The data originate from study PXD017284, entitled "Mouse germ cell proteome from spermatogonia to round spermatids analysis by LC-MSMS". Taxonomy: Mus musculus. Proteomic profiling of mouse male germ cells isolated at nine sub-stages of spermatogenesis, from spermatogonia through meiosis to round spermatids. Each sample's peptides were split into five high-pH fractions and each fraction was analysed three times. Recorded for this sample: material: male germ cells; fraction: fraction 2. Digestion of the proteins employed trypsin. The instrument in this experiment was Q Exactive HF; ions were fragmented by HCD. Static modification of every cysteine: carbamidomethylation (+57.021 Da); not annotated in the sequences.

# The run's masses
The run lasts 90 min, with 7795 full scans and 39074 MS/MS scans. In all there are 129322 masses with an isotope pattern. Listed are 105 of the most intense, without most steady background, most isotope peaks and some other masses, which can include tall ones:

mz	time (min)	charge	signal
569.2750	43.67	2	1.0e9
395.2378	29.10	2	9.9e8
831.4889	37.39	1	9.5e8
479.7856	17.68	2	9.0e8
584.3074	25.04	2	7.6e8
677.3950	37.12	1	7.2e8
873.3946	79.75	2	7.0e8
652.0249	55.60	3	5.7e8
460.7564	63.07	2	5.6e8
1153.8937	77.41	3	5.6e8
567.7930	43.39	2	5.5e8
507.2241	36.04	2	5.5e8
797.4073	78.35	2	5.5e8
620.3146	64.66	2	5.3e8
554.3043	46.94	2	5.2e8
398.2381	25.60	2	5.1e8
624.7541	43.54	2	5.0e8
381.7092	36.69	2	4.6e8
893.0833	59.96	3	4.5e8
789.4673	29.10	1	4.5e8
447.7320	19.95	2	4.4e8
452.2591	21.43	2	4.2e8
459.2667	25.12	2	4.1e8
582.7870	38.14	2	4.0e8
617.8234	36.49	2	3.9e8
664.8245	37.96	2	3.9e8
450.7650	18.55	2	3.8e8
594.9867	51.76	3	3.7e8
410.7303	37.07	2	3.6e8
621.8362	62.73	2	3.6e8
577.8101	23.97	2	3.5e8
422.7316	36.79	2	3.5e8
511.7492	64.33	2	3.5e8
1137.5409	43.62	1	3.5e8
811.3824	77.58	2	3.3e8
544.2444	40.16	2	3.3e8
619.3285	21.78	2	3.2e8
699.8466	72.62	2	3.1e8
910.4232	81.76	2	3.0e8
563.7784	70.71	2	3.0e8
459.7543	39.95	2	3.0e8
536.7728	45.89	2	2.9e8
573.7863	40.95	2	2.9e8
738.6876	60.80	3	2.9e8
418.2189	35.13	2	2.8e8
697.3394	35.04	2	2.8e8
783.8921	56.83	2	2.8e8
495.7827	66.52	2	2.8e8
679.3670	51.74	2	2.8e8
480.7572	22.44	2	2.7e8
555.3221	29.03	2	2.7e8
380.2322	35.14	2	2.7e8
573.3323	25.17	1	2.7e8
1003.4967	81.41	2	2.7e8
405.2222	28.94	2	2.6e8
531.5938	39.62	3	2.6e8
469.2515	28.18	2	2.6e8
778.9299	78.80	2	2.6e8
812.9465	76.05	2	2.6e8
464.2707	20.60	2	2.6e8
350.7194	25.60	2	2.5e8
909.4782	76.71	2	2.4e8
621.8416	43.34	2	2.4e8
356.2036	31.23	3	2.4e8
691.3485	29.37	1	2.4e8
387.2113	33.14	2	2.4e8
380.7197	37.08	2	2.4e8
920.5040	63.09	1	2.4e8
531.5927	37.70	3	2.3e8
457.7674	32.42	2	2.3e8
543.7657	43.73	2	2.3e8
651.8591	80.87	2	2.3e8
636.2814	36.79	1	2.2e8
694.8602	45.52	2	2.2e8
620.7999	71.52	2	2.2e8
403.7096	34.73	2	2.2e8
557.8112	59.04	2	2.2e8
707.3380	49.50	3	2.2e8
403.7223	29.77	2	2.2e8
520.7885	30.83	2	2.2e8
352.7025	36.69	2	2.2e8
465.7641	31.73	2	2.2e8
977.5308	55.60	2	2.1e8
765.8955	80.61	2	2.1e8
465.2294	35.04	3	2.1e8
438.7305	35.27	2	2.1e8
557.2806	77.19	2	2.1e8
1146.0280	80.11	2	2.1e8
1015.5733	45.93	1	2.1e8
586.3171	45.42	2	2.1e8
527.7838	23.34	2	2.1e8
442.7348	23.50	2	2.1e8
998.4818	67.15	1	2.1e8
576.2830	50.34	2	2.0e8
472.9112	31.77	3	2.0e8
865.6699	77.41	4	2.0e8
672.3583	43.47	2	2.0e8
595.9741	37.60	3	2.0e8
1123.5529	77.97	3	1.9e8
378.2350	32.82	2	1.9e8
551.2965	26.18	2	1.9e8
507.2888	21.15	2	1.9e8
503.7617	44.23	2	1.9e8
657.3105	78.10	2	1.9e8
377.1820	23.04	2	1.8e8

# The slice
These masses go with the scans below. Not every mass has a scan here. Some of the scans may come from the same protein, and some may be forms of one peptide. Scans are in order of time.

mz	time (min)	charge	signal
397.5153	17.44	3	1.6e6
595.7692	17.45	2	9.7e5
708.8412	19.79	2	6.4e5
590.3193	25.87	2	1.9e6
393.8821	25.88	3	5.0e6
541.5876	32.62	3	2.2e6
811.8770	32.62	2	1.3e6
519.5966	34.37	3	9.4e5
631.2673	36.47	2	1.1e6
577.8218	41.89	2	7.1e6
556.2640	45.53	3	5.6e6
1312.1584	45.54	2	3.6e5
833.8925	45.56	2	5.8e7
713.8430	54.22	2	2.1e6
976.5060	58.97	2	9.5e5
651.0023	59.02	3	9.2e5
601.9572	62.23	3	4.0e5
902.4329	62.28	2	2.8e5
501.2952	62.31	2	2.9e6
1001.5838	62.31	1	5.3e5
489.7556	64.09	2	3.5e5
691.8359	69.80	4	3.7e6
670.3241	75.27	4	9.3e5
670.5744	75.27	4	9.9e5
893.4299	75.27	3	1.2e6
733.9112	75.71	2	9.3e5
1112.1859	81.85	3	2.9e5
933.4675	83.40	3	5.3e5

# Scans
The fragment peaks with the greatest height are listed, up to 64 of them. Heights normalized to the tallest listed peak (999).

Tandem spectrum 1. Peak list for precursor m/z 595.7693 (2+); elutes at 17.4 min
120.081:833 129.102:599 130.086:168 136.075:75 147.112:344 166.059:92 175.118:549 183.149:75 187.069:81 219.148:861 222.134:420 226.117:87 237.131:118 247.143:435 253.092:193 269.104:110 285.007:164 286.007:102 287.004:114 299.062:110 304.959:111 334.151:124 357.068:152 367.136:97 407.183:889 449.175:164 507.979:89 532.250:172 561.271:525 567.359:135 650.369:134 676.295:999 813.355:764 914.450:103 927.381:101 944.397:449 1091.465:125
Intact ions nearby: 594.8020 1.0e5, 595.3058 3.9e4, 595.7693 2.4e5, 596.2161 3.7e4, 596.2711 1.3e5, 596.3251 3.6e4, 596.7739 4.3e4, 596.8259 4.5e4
First choice: VFMHDNSQGR [near certain, 99%]
Interpreted peaks: [(175.118, "y1+"), (561.271, "y5+"), (676.295, "y6+"), (813.355, "y7+"), (407.183, "y7++"), (944.397, "y8+"), (1091.465, "y9+"), (247.143, "b2+"), (219.148, "a2+"), (253.092, "internal-HD"), (269.104, "internal-MH"), (367.136, "internal-HDN"), (120.081, "F immonium")]

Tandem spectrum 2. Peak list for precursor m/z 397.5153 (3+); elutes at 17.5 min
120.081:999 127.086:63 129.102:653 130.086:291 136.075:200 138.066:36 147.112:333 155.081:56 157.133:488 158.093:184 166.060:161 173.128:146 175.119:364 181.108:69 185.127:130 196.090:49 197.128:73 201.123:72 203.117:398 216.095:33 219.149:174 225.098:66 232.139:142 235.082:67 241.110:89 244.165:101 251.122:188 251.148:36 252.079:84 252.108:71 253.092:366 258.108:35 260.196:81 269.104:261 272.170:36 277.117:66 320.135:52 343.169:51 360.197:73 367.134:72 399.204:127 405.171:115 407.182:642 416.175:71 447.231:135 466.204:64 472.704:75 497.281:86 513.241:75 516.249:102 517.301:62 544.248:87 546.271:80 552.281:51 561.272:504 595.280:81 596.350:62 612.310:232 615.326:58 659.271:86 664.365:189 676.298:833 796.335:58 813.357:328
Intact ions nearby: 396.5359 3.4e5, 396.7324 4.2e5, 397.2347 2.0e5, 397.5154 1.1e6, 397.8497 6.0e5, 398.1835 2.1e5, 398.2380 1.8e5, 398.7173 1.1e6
Same neutral mass as scan 1, at another charge and at about the same time. Recurring here: scan 1's y1+, y5+, y6+, y7+ and y7++.
First choice: VFMHDNSQGR [near certain, 99%]
Interpreted peaks: [(175.119, "y1+"), (232.139, "y2+"), (360.197, "y3+"), (447.231, "y4+"), (561.272, "y5+"), (676.298, "y6+"), (813.357, "y7+"), (407.182, "y7++"), (472.704, "y8++"), (416.175, "b7++"), (158.093, "y1-NH3+"), (343.169, "y3-NH3+"), (544.248, "y5-NH3+"), (659.271, "y6-NH3+"), (796.335, "y7-NH3+"), (219.149, "a2+"), (216.095, "internal-SQ"), (225.098, "internal-HD-CO"), (241.110, "internal-MH-CO"), (253.092, "internal-HD"), (269.104, "internal-MH"), (367.134, "internal-HDN"), (120.081, "F immonium")]

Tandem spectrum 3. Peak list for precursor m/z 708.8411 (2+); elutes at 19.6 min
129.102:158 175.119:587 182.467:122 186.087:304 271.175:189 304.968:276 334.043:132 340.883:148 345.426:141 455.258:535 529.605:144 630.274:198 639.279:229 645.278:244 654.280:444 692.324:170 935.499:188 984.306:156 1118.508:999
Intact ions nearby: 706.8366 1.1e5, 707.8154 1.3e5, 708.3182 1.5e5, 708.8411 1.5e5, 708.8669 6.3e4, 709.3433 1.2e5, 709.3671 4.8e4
First choice: no reliable match

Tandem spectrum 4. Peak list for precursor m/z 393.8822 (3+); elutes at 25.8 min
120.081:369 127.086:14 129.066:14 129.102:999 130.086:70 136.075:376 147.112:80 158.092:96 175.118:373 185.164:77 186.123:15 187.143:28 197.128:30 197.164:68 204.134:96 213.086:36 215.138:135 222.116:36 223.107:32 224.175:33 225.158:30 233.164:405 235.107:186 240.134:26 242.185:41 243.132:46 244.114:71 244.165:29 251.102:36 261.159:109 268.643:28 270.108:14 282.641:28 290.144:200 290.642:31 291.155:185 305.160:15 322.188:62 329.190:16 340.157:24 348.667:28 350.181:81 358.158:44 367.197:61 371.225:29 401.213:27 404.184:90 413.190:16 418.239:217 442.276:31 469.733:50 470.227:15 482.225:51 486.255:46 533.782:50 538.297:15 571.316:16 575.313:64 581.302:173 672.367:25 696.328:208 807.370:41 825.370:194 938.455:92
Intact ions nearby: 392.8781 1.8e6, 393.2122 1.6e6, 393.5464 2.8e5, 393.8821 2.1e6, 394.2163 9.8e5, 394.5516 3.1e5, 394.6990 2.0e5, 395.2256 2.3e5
First choice: LKLEDYKDR [near certain, 99%]
Interpreted peaks: [(175.118, "y1+"), (290.144, "y2+"), (418.239, "y3+"), (581.302, "y4+"), (291.155, "y4++"), (696.328, "y5+"), (348.667, "y5++"), (825.370, "y6+"), (413.190, "y6++"), (938.455, "y7+"), (469.733, "y7++"), (533.782, "y8++"), (242.185, "b2+"), (158.092, "y1-NH3+"), (401.213, "y3-NH3+"), (282.641, "y4-NH3++"), (340.157, "y5-NH3++"), (404.184, "y6-H2O++"), (224.175, "b2-H2O+"), (225.158, "b2-NH3+"), (215.138, "internal-LE-CO"), (243.132, "internal-LE"), (358.158, "internal-LED"), (371.225, "internal-KLE"), (486.255, "internal-KLED"), (136.075, "Y immonium")]

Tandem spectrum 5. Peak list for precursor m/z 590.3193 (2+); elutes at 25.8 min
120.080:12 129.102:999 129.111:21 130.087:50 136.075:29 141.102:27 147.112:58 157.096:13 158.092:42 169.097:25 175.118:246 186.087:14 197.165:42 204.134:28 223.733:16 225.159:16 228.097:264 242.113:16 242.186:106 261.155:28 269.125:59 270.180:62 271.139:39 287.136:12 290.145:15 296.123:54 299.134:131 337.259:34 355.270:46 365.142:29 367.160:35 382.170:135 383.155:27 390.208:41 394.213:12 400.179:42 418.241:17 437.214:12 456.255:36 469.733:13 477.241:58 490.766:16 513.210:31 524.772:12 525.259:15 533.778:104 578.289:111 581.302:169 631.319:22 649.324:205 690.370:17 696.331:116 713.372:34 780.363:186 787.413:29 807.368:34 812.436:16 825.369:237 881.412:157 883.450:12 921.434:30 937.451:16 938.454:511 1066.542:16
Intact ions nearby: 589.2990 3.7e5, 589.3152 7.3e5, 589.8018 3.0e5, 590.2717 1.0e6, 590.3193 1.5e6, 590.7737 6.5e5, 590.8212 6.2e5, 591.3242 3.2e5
Same neutral mass as scan 4, in a different charge state and at about the same time. The peaks in common include scan 4's y2+, y3+, y4+, y5+, y6+, y7+, y7++ and y8++.
First choice: LKLEDYKDR [near certain, 99%]
Interpreted peaks: [(175.118, "y1+"), (290.145, "y2+"), (418.241, "y3+"), (581.302, "y4+"), (696.331, "y5+"), (825.369, "y6+"), (938.454, "y7+"), (469.733, "y7++"), (1066.542, "y8+"), (533.778, "y8++"), (242.186, "b2+"), (355.270, "b3+"), (158.092, "y1-NH3+"), (807.368, "y6-H2O+"), (921.434, "y7-NH3+"), (524.772, "y8-H2O++"), (225.159, "b2-NH3+"), (337.259, "b3-H2O+"), (136.075, "Y immonium")]

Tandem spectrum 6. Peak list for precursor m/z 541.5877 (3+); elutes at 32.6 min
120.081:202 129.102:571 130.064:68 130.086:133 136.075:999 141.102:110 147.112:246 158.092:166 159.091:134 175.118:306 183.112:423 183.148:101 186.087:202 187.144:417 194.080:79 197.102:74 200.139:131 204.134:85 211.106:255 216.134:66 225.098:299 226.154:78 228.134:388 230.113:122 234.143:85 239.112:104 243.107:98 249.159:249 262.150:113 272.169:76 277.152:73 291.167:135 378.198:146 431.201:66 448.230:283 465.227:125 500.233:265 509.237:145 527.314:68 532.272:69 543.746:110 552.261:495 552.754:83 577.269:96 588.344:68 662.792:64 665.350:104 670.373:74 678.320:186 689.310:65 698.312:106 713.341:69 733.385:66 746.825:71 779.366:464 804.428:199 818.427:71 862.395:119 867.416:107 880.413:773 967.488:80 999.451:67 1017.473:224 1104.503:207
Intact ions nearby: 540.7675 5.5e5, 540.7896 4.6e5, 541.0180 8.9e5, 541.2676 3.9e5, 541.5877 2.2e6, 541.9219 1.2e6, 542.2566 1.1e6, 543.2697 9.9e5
First choice: LNAGYSHTTTEWSR [near certain, 99%]
Interpreted peaks: [(175.118, "y1+"), (262.150, "y2+"), (448.230, "y3+"), (577.269, "y4+"), (678.320, "y5+"), (779.366, "y6+"), (880.413, "y7+"), (1017.473, "y8+"), (509.237, "y8++"), (1104.503, "y9+"), (552.754, "y9++"), (662.792, "y11++"), (698.312, "y12++"), (228.134, "b2+"), (158.092, "y1-NH3+"), (431.201, "y3-NH3+"), (862.395, "y7-H2O+"), (500.233, "y8-H2O++"), (543.746, "y9-H2O++"), (689.310, "y12-H2O++"), (746.825, "y13-NH3++"), (211.106, "b2-NH3+"), (200.139, "a2+"), (186.087, "internal-NA"), (197.102, "internal-SH-CO"), (225.098, "internal-SH"), (239.112, "internal-HT"), (243.107, "internal-NAG"), (136.075, "Y immonium"), (159.091, "W immonium")]

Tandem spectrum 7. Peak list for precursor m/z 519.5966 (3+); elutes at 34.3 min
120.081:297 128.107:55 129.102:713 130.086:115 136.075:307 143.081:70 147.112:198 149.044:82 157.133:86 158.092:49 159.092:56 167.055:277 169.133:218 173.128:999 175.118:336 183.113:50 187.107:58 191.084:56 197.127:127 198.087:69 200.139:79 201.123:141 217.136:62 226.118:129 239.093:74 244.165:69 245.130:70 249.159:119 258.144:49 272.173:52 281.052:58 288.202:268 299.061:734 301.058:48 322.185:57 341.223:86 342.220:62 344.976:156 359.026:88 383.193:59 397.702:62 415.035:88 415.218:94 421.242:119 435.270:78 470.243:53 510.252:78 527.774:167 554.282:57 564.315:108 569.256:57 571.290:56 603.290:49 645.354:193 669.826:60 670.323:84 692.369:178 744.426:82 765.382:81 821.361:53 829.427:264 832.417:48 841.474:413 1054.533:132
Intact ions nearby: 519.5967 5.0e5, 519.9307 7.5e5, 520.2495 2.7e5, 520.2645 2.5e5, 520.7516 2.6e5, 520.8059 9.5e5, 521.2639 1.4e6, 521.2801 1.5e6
First choice: SLQSSPQHQELFR [near certain, 99%]
Interpreted peaks: [(175.118, "y1+"), (322.185, "y2+"), (435.270, "y3+"), (564.315, "y4+"), (692.369, "y5+"), (829.427, "y6+"), (415.218, "y6++"), (1054.533, "y8+"), (527.774, "y8++"), (571.290, "y9++"), (201.123, "b2+"), (158.092, "y1-NH3+"), (470.243, "y7-H2O++"), (669.826, "y11-H2O++"), (670.323, "y11-NH3++"), (183.113, "b2-H2O+"), (173.128, "a2+"), (120.081, "F immonium")]

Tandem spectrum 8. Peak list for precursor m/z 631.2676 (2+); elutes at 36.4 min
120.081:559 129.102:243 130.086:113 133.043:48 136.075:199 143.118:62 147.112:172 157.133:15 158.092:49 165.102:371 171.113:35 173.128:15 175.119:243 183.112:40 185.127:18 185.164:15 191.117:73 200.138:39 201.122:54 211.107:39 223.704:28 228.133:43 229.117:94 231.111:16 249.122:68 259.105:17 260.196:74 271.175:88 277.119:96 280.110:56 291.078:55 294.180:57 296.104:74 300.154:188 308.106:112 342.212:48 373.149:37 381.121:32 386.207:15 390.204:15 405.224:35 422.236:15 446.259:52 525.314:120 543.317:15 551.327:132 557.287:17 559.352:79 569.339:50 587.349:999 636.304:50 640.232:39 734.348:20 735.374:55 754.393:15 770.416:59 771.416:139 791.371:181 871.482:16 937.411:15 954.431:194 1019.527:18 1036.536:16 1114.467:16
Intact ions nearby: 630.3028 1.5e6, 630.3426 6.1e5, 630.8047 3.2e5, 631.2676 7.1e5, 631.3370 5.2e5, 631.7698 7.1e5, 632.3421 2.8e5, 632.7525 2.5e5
First choice: FCYGCQGELK [near certain, 99%]
Interpreted peaks: [(147.112, "y1+"), (260.196, "y2+"), (446.259, "y4+"), (734.348, "y6+"), (791.371, "y7+"), (954.431, "y8+"), (1114.467, "y9+"), (308.106, "b2+"), (129.102, "y1-H2O+"), (130.086, "y1-NH3+"), (557.287, "y5-NH3+"), (937.411, "y8-NH3+"), (280.110, "a2+"), (300.154, "internal-GEL"), (381.121, "internal-CYG"), (120.081, "F immonium"), (133.043, "C(cam) immonium"), (136.075, "Y immonium")]

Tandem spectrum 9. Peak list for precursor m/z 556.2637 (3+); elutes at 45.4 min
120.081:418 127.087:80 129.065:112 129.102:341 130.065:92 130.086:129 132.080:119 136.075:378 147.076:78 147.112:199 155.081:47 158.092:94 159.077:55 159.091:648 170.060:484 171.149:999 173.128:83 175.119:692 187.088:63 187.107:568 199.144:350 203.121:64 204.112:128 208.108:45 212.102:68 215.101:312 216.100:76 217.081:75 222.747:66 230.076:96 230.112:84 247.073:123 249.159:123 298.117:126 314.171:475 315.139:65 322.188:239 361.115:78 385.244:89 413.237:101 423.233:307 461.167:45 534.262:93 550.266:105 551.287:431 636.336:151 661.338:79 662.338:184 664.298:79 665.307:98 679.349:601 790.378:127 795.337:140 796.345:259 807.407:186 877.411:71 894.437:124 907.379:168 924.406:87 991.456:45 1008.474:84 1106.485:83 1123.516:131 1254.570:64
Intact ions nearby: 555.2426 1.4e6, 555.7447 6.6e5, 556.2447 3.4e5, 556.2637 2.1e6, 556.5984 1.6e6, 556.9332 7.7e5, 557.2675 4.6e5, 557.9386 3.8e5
First choice: VVDVMDNSQQQTFR [near certain, 99%]
Interpreted peaks: [(175.119, "y1+"), (322.188, "y2+"), (423.233, "y3+"), (551.287, "y4+"), (679.349, "y5+"), (807.407, "y6+"), (894.437, "y7+"), (1008.474, "y8+"), (1123.516, "y9+"), (199.144, "b2+"), (314.171, "b3+"), (413.237, "b4+"), (158.092, "y1-NH3+"), (534.262, "y4-NH3+"), (661.338, "y5-H2O+"), (790.378, "y6-NH3+"), (877.411, "y7-NH3+"), (991.456, "y8-NH3+"), (1106.485, "y9-NH3+"), (171.149, "a2+"), (385.244, "a4+"), (550.266, "prec-H2O+++"), (187.107, "internal-VD-CO"), (212.102, "internal-QT-H2O"), (215.101, "internal-VD"), (230.076, "internal-DN"), (230.112, "internal-QT"), (247.073, "internal-MD"), (361.115, "internal-MDN"), (461.167, "internal-DVMD"), (120.081, "F immonium")]

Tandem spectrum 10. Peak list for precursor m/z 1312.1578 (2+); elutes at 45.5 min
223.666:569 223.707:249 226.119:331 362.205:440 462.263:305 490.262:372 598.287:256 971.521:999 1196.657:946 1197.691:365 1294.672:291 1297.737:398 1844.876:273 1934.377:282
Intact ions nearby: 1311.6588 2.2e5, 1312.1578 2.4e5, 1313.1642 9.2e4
First choice: VGSPQEEQNVQETPKPWVVQSQK at M+1 [very likely, 90%]
Interpreted peaks: [(362.205, "y3+"), (490.262, "y4+"), (971.521, "y8+"), (1196.657, "y10+"), (1297.737, "y11+"), (598.287, "b6+"), (226.119, "b3-H2O+")]

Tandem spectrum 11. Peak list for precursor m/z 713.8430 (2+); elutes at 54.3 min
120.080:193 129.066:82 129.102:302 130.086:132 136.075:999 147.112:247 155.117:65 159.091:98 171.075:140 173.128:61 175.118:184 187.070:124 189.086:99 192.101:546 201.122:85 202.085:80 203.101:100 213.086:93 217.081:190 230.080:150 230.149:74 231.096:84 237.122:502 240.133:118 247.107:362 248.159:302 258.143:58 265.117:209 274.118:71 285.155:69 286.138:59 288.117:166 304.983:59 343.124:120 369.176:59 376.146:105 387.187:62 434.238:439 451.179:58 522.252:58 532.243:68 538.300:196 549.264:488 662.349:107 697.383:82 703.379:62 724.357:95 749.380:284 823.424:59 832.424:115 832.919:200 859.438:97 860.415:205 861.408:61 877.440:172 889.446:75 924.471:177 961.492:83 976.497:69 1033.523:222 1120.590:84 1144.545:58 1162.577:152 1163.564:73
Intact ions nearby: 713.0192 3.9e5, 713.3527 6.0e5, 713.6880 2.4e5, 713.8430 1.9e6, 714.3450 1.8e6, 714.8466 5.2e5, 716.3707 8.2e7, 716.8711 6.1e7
First choice: YTEGVQSLN[+0.9840]WTK [near certain, 98%]
Interpreted peaks: [(147.112, "y1+"), (248.159, "y2+"), (434.238, "y3+"), (549.264, "y4+"), (662.349, "y5+"), (749.380, "y6+"), (877.440, "y7+"), (976.497, "y8+"), (1033.523, "y9+"), (1162.577, "y10+"), (265.117, "b2+"), (451.179, "b4+"), (129.102, "y1-H2O+"), (130.086, "y1-NH3+"), (230.149, "y2-H2O+"), (247.107, "b2-H2O+"), (376.146, "b3-H2O+"), (532.243, "b5-H2O+"), (860.415, "b8-H2O+"), (237.122, "a2+"), (173.128, "internal-SL-CO"), (187.070, "internal-EG"), (201.122, "internal-SL"), (203.101, "internal-TE-CO"), (213.086, "internal-TE-H2O"), (231.096, "internal-TE"), (285.155, "internal-GVQ"), (286.138, "internal-EGV"), (288.117, "internal-TEG"), (387.187, "internal-TEGV"), (136.075, "Y immonium"), (159.091, "W immonium")]

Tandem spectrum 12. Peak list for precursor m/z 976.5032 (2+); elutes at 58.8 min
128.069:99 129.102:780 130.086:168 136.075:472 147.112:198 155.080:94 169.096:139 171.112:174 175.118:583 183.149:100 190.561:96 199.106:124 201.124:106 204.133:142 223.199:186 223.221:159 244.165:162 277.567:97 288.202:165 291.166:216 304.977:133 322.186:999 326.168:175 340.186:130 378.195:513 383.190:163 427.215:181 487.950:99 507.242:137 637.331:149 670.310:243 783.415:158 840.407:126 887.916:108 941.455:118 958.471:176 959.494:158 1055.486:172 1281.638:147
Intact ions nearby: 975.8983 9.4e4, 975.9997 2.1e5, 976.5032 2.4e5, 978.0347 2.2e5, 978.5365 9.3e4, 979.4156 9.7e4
First choice: TPLDKDLINTGIYESSGK at M+1 [near certain, 99%]
Interpreted peaks: [(147.112, "y1+"), (204.133, "y2+"), (291.166, "y3+"), (378.195, "y4+"), (507.242, "y5+"), (670.310, "y6+"), (840.407, "y8+"), (941.455, "y9+"), (1055.486, "y10+"), (1281.638, "y12+"), (199.106, "b2+"), (427.215, "b4+"), (783.415, "b7+"), (129.102, "y1-H2O+"), (130.086, "y1-NH3+"), (171.112, "a2+"), (326.168, "internal-PLD"), (136.075, "Y immonium")]

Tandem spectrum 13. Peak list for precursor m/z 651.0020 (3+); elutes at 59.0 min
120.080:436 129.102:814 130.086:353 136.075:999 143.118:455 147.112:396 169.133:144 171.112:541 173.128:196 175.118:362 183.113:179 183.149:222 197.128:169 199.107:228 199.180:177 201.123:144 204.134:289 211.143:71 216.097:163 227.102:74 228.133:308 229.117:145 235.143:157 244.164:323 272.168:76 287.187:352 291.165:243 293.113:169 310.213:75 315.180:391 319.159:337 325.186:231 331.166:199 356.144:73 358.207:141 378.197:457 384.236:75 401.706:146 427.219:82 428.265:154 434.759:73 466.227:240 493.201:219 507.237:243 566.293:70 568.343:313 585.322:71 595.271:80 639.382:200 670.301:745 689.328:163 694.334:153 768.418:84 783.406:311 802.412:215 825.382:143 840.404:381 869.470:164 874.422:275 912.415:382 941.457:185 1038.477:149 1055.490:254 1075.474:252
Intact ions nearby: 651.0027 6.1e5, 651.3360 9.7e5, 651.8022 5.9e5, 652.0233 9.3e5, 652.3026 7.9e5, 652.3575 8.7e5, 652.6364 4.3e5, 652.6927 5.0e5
First choice: TPLDKDLINTGIYESSGK [near certain, 99%]
Interpreted peaks: [(147.112, "y1+"), (204.134, "y2+"), (291.165, "y3+"), (378.197, "y4+"), (507.237, "y5+"), (670.301, "y6+"), (840.404, "y8+"), (941.457, "y9+"), (1055.490, "y10+"), (199.107, "b2+"), (427.219, "b4+"), (129.102, "y1-H2O+"), (130.086, "y1-NH3+"), (1038.477, "y10-NH3+"), (171.112, "a2+"), (136.075, "Y immonium")]

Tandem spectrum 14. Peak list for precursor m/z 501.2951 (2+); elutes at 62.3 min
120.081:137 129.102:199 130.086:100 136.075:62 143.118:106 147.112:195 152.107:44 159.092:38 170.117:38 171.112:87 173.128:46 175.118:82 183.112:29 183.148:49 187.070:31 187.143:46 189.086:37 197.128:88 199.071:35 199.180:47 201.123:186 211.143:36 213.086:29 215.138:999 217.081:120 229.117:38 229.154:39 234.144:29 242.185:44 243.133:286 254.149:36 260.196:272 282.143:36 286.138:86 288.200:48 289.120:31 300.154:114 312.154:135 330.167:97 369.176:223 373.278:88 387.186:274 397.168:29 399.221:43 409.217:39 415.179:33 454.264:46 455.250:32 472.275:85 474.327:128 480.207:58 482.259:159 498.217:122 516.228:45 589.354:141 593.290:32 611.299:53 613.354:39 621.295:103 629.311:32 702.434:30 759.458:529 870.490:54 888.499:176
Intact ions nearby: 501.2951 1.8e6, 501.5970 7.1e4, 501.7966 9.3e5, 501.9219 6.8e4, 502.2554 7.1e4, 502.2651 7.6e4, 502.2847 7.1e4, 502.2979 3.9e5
First choice: LEGIDTILK [near certain, 99%]
Interpreted peaks: [(147.112, "y1+"), (260.196, "y2+"), (373.278, "y3+"), (474.327, "y4+"), (589.354, "y5+"), (702.434, "y6+"), (759.458, "y7+"), (888.499, "y8+"), (243.133, "b2+"), (300.154, "b3+"), (629.311, "b6+"), (129.102, "y1-H2O+"), (130.086, "y1-NH3+"), (242.185, "y2-H2O+"), (229.154, "y4-NH3++"), (870.490, "y8-H2O+"), (282.143, "b3-H2O+"), (611.299, "b6-H2O+"), (215.138, "a2+"), (143.118, "internal-GI-CO"), (171.112, "internal-GI"), (187.070, "internal-EG"), (189.086, "internal-DT-CO"), (199.071, "internal-DT-H2O"), (201.123, "internal-ID-CO"), (217.081, "internal-DT"), (229.117, "internal-ID"), (286.138, "internal-GID"), (312.154, "internal-IDT-H2O"), (330.167, "internal-IDT"), (387.186, "internal-GIDT"), (415.179, "internal-EGID")]

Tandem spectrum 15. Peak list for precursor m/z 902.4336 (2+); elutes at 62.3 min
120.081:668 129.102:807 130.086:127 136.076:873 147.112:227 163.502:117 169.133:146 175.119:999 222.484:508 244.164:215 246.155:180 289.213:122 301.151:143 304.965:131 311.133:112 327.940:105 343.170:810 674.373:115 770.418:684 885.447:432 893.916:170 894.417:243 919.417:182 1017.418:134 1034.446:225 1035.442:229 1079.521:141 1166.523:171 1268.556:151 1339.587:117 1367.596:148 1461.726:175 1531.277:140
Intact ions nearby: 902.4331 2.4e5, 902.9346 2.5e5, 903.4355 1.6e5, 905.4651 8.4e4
First choice: RADFLSNDDYAVYVR [very likely, 90%]
Interpreted peaks: [(175.119, "y1+"), (770.418, "y6+"), (885.447, "y7+"), (1461.726, "y12+"), (343.170, "b3+"), (919.417, "b8+"), (1034.446, "b9+"), (1268.556, "b11+"), (1367.596, "b12+"), (1017.418, "b9-NH3+"), (893.916, "prec-NH3++"), (120.081, "F immonium"), (136.076, "Y immonium"), (894.417, "prec-NH3++ isotope"), (1035.442, "b9+ isotope")]

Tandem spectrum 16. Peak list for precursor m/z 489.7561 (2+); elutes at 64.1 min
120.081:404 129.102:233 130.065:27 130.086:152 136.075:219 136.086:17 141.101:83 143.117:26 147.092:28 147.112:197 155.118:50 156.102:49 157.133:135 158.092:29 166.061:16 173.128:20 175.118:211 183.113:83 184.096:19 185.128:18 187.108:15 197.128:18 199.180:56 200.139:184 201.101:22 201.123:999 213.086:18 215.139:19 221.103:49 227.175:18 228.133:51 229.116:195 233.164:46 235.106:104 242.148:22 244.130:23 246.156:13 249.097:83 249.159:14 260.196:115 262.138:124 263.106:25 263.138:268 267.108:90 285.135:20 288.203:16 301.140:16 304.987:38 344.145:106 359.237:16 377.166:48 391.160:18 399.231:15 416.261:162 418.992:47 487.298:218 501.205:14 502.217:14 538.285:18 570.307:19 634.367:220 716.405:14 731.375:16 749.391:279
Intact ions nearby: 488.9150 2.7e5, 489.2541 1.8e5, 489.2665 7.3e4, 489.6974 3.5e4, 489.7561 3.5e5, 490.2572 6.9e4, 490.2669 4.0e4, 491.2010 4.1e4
First choice: DLDFAGLAR at M+1 [near certain, 99%]
Interpreted peaks: [(175.118, "y1+"), (246.156, "y2+"), (359.237, "y3+"), (416.261, "y4+"), (487.298, "y5+"), (634.367, "y6+"), (749.391, "y7+"), (229.116, "b2+"), (344.145, "b3+"), (158.092, "y1-NH3+"), (399.231, "y4-NH3+"), (731.375, "y7-H2O+"), (201.123, "a2+"), (157.133, "internal-LA-CO"), (185.128, "internal-LA"), (242.148, "internal-AGL"), (391.160, "internal-DFAG"), (120.081, "F immonium")]

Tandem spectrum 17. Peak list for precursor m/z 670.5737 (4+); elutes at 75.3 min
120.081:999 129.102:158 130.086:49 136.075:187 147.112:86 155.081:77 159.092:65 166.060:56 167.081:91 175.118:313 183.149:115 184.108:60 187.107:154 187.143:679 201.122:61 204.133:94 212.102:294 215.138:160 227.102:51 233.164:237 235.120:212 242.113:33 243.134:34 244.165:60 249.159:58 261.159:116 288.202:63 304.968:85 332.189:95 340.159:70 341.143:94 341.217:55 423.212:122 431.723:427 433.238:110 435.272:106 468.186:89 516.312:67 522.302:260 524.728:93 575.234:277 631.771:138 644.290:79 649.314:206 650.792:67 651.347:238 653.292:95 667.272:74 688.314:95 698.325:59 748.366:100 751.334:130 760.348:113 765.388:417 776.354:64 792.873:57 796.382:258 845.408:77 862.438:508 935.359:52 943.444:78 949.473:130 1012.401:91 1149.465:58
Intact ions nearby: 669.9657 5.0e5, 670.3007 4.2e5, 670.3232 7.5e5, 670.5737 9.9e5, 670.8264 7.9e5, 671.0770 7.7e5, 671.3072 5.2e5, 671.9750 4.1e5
First choice: DVPHTESDMHLLSGPLSPNESFLR at M+1 [near certain, 99%]
Interpreted peaks: [(175.118, "y1+"), (288.202, "y2+"), (435.272, "y3+"), (522.302, "y4+"), (651.347, "y5+"), (765.388, "y6+"), (862.438, "y7+"), (431.723, "y7++"), (949.473, "y8+"), (340.159, "b6++"), (1012.401, "b9+"), (1149.465, "b10+"), (575.234, "b10++"), (631.771, "b11++"), (688.314, "b12++"), (760.348, "b14++"), (748.366, "y6-NH3+"), (845.408, "y7-NH3+"), (423.212, "y7-NH3++"), (751.334, "b14-H2O++"), (187.107, "a2+"), (155.081, "internal-GP"), (184.108, "internal-PN-CO"), (201.122, "internal-LS"), (212.102, "internal-PN"), (233.164, "internal-FL-CO"), (235.120, "internal-PH"), (242.113, "internal-SGP"), (261.159, "internal-FL"), (341.143, "internal-PNE"), (667.272, "internal-PHTESD"), (120.081, "F immonium")]

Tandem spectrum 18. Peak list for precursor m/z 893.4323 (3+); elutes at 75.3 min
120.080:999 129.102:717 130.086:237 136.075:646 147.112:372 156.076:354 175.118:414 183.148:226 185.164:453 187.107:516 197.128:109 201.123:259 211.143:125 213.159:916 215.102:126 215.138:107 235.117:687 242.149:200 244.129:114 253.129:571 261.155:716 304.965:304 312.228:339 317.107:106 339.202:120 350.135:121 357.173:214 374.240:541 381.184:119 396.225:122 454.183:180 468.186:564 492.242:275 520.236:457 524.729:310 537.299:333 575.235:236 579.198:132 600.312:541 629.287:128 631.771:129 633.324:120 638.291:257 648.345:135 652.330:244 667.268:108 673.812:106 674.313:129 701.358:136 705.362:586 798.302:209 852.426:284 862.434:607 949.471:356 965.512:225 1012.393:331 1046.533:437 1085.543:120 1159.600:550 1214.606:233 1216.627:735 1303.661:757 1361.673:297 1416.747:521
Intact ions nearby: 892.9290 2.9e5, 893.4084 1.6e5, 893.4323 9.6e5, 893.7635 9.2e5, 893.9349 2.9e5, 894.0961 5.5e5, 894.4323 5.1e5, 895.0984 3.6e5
First choice: DVPHTESDMHLLSGPLSPNESFLR [very likely, 90%]
Interpreted peaks: [(175.118, "y1+"), (862.434, "y7+"), (949.471, "y8+"), (1159.600, "y10+"), (1216.627, "y11+"), (1303.661, "y12+"), (652.330, "y12++"), (1416.747, "y13+"), (215.102, "b2+"), (1012.393, "b9+"), (575.235, "b10++"), (631.771, "b11++"), (633.324, "y5-H2O+"), (600.312, "y11-NH3++"), (187.107, "a2+"), (667.268, "internal-PHTESD"), (120.080, "F immonium")]

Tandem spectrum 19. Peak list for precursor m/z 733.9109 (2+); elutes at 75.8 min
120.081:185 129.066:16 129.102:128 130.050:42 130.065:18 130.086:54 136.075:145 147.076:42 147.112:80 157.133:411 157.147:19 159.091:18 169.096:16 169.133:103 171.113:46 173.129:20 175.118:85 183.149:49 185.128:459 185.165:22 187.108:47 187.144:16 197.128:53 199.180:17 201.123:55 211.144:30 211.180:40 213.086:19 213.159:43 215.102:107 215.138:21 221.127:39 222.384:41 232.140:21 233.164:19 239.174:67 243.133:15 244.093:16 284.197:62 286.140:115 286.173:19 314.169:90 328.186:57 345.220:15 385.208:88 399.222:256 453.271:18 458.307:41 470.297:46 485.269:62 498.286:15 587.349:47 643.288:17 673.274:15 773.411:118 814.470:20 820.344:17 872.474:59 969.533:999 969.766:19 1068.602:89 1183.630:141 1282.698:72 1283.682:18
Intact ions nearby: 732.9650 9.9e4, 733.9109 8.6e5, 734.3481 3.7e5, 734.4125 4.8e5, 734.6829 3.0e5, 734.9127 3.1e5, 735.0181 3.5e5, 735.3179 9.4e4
First choice: AIVDVPVGEELLGR [near certain, 99%]
Interpreted peaks: [(175.118, "y1+"), (232.140, "y2+"), (345.220, "y3+"), (458.307, "y4+"), (587.349, "y5+"), (773.411, "y7+"), (872.474, "y8+"), (969.533, "y9+"), (485.269, "y9++"), (1068.602, "y10+"), (1183.630, "y11+"), (1282.698, "y12+"), (185.128, "b2+"), (284.197, "b3+"), (399.222, "b4+"), (498.286, "b5+"), (157.133, "a2+"), (470.297, "a5+"), (169.133, "internal-VP-CO"), (171.113, "internal-LG"), (185.165, "internal-IV-CO"), (187.108, "internal-VD-CO"), (197.128, "internal-VP"), (213.159, "internal-IV"), (215.102, "internal-VD"), (215.138, "internal-EL-CO"), (243.133, "internal-EL"), (286.140, "internal-VGE"), (314.169, "internal-VDV"), (328.186, "internal-IVD")]

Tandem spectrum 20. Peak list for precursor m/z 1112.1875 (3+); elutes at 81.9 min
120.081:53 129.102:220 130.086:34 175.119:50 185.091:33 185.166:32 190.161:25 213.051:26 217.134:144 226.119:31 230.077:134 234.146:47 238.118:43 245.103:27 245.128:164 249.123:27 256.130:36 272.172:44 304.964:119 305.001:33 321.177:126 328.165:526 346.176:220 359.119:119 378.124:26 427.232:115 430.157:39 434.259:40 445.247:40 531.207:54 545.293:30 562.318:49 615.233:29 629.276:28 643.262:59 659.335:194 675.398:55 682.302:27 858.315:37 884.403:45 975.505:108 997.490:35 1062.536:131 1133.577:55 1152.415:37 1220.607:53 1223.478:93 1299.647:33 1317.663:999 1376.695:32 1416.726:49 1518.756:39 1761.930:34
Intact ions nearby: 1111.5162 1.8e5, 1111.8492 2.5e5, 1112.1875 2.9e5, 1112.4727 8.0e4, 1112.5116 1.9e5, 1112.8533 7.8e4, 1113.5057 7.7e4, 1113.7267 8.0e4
First choice: DNEATSEEFEAM[+15.9949]SLPFTVPSASGQDIQLSSK at M+3 [very likely, 85%]
Interpreted peaks: [(234.146, "y2+"), (321.177, "y3+"), (434.259, "y4+"), (562.318, "y5+"), (675.398, "y6+"), (975.505, "y9+"), (1062.536, "y10+"), (1133.577, "y11+"), (1220.607, "y12+"), (1317.663, "y13+"), (659.335, "y13++"), (1416.726, "y14+"), (1761.930, "y17+"), (230.077, "b2+"), (359.119, "b3+"), (430.157, "b4+"), (531.207, "b5+"), (1152.415, "b10+"), (1223.478, "b11+"), (129.102, "y1-H2O+"), (130.086, "y1-NH3+"), (545.293, "y5-NH3+"), (1299.647, "y13-H2O+"), (213.051, "b2-NH3+"), (858.315, "b8-H2O+"), (185.091, "internal-PS"), (217.134, "internal-PF-CO"), (238.118, "internal-PSA-H2O"), (245.128, "internal-PF"), (249.123, "internal-FT"), (256.130, "internal-PSA"), (328.165, "internal-PFT-H2O"), (346.176, "internal-PFT"), (445.247, "internal-SLPF"), (120.081, "F immonium")]

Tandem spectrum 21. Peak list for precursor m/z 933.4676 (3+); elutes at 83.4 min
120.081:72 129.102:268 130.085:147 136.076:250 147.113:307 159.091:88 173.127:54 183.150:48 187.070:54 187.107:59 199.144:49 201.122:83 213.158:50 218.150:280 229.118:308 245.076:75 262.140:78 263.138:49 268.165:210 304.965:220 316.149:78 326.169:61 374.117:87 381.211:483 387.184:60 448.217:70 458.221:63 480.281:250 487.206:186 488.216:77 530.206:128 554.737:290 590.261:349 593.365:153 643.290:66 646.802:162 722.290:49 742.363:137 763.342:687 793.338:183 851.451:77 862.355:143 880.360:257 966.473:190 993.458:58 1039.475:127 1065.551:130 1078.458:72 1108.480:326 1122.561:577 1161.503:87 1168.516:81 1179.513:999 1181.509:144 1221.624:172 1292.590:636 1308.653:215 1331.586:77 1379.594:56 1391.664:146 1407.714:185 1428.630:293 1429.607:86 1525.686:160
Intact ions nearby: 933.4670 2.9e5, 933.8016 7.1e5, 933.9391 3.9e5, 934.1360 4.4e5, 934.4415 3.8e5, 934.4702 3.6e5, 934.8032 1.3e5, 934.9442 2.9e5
First choice: KGEDEYASIDAIVVSVGVDEEIVYAK [near certain, 99%]
Interpreted peaks: [(147.113, "y1+"), (218.150, "y2+"), (381.211, "y3+"), (480.281, "y4+"), (593.365, "y5+"), (851.451, "y7+"), (966.473, "y8+"), (1065.551, "y9+"), (1122.561, "y10+"), (1221.624, "y11+"), (1308.653, "y12+"), (1407.714, "y13+"), (722.290, "b6+"), (793.338, "b7+"), (880.360, "b8+"), (993.458, "b9+"), (1108.480, "b10+"), (554.737, "b10++"), (1179.513, "b11+"), (590.261, "b11++"), (1292.590, "b12+"), (646.802, "b12++"), (1391.664, "b13+"), (129.102, "y1-H2O+"), (130.085, "y1-NH3+"), (201.122, "y2-NH3+"), (862.355, "b8-H2O+"), (488.216, "b9-H2O++"), (1161.503, "b11-H2O+"), (187.070, "internal-GE"), (187.107, "internal-VS"), (199.144, "internal-VV"), (213.158, "internal-IV"), (229.118, "internal-ID"), (245.076, "internal-ED"), (263.138, "internal-VY"), (316.149, "internal-SID"), (374.117, "internal-EDE"), (387.184, "internal-ASID"), (136.076, "Y immonium")]

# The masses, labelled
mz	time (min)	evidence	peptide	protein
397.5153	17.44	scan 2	VFMHDNSQGR	Mtor
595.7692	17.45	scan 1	VFMHDNSQGR	Mtor
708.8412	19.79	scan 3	unassigned	-
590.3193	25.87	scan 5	LKLEDYKDR	Caprin2
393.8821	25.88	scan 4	LKLEDYKDR	Caprin2
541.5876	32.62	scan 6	LNAGYSHTTTEWSR	Wdhd1
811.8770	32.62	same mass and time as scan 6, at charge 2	LNAGYSHTTTEWSR	Wdhd1
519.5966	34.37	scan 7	SLQSSPQHQELFR	Acadvl
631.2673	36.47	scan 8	FCYGCQGELK	Gtf2h2
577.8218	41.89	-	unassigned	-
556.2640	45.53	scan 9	VVDVMDNSQQQTFR	Wdhd1
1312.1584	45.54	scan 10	VGSPQEEQNVQETPKPWVVQSQK at M+1	Caprin2
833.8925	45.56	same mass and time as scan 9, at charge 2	VVDVMDNSQQQTFR	Wdhd1
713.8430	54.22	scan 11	YTEGVQSLN[+0.9840]WTK	Supt16h
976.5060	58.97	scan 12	TPLDKDLINTGIYESSGK at M+1	Herc2
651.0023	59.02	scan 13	TPLDKDLINTGIYESSGK	Herc2
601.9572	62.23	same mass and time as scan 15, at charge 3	RADFLSNDDYAVYVR	Herc2
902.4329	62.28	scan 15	RADFLSNDDYAVYVR	Herc2
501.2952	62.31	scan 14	LEGIDTILK	Herc2
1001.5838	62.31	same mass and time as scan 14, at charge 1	LEGIDTILK	Herc2
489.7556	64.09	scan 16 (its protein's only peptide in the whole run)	DLDFAGLAR at M+1	Ddx55 (rests on one peptide)
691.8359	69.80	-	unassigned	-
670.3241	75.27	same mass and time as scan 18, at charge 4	DVPHTESDMHLLSGPLSPNESFLR	Herc2
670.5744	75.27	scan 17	DVPHTESDMHLLSGPLSPNESFLR at M+1	Herc2
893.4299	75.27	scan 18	DVPHTESDMHLLSGPLSPNESFLR	Herc2
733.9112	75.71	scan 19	AIVDVPVGEELLGR	Atp5f1a
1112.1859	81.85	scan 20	DNEATSEEFEAM[+15.9949]SLPFTVPSASGQDIQLSSK at M+3	Herc2
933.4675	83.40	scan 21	KGEDEYASIDAIVVSVGVDEEIVYAK	Supt16h

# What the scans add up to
- Scans 4, 5 and 10: 2 peptides of Caprin-2 (Caprin2, Q05A80). These scans cover residues 60-68 and 389-411 of its 1031 residues.
- Scans 6 and 9: 2 peptides of WD repeat and HMG-box DNA-binding protein 1 (Wdhd1, P59328). These scans cover residues 120-133 and 833-846 of its 1117 residues.
- Scans 11 and 21: 2 peptides of FACT complex subunit SPT16 (Supt16h, Q920B9). These scans cover residues 23-48 and 893-904 of its 1047 residues.
- Scans 12, 13, 14, 15, 17, 18 and 20: 5 peptides of E3 ubiquitin-protein ligase HERC2 (Herc2, Q4U2R1). These scans cover residues 353-376, 987-1004, 1670-1678, 2555-2569 and 4590-4620 of its 4836 residues.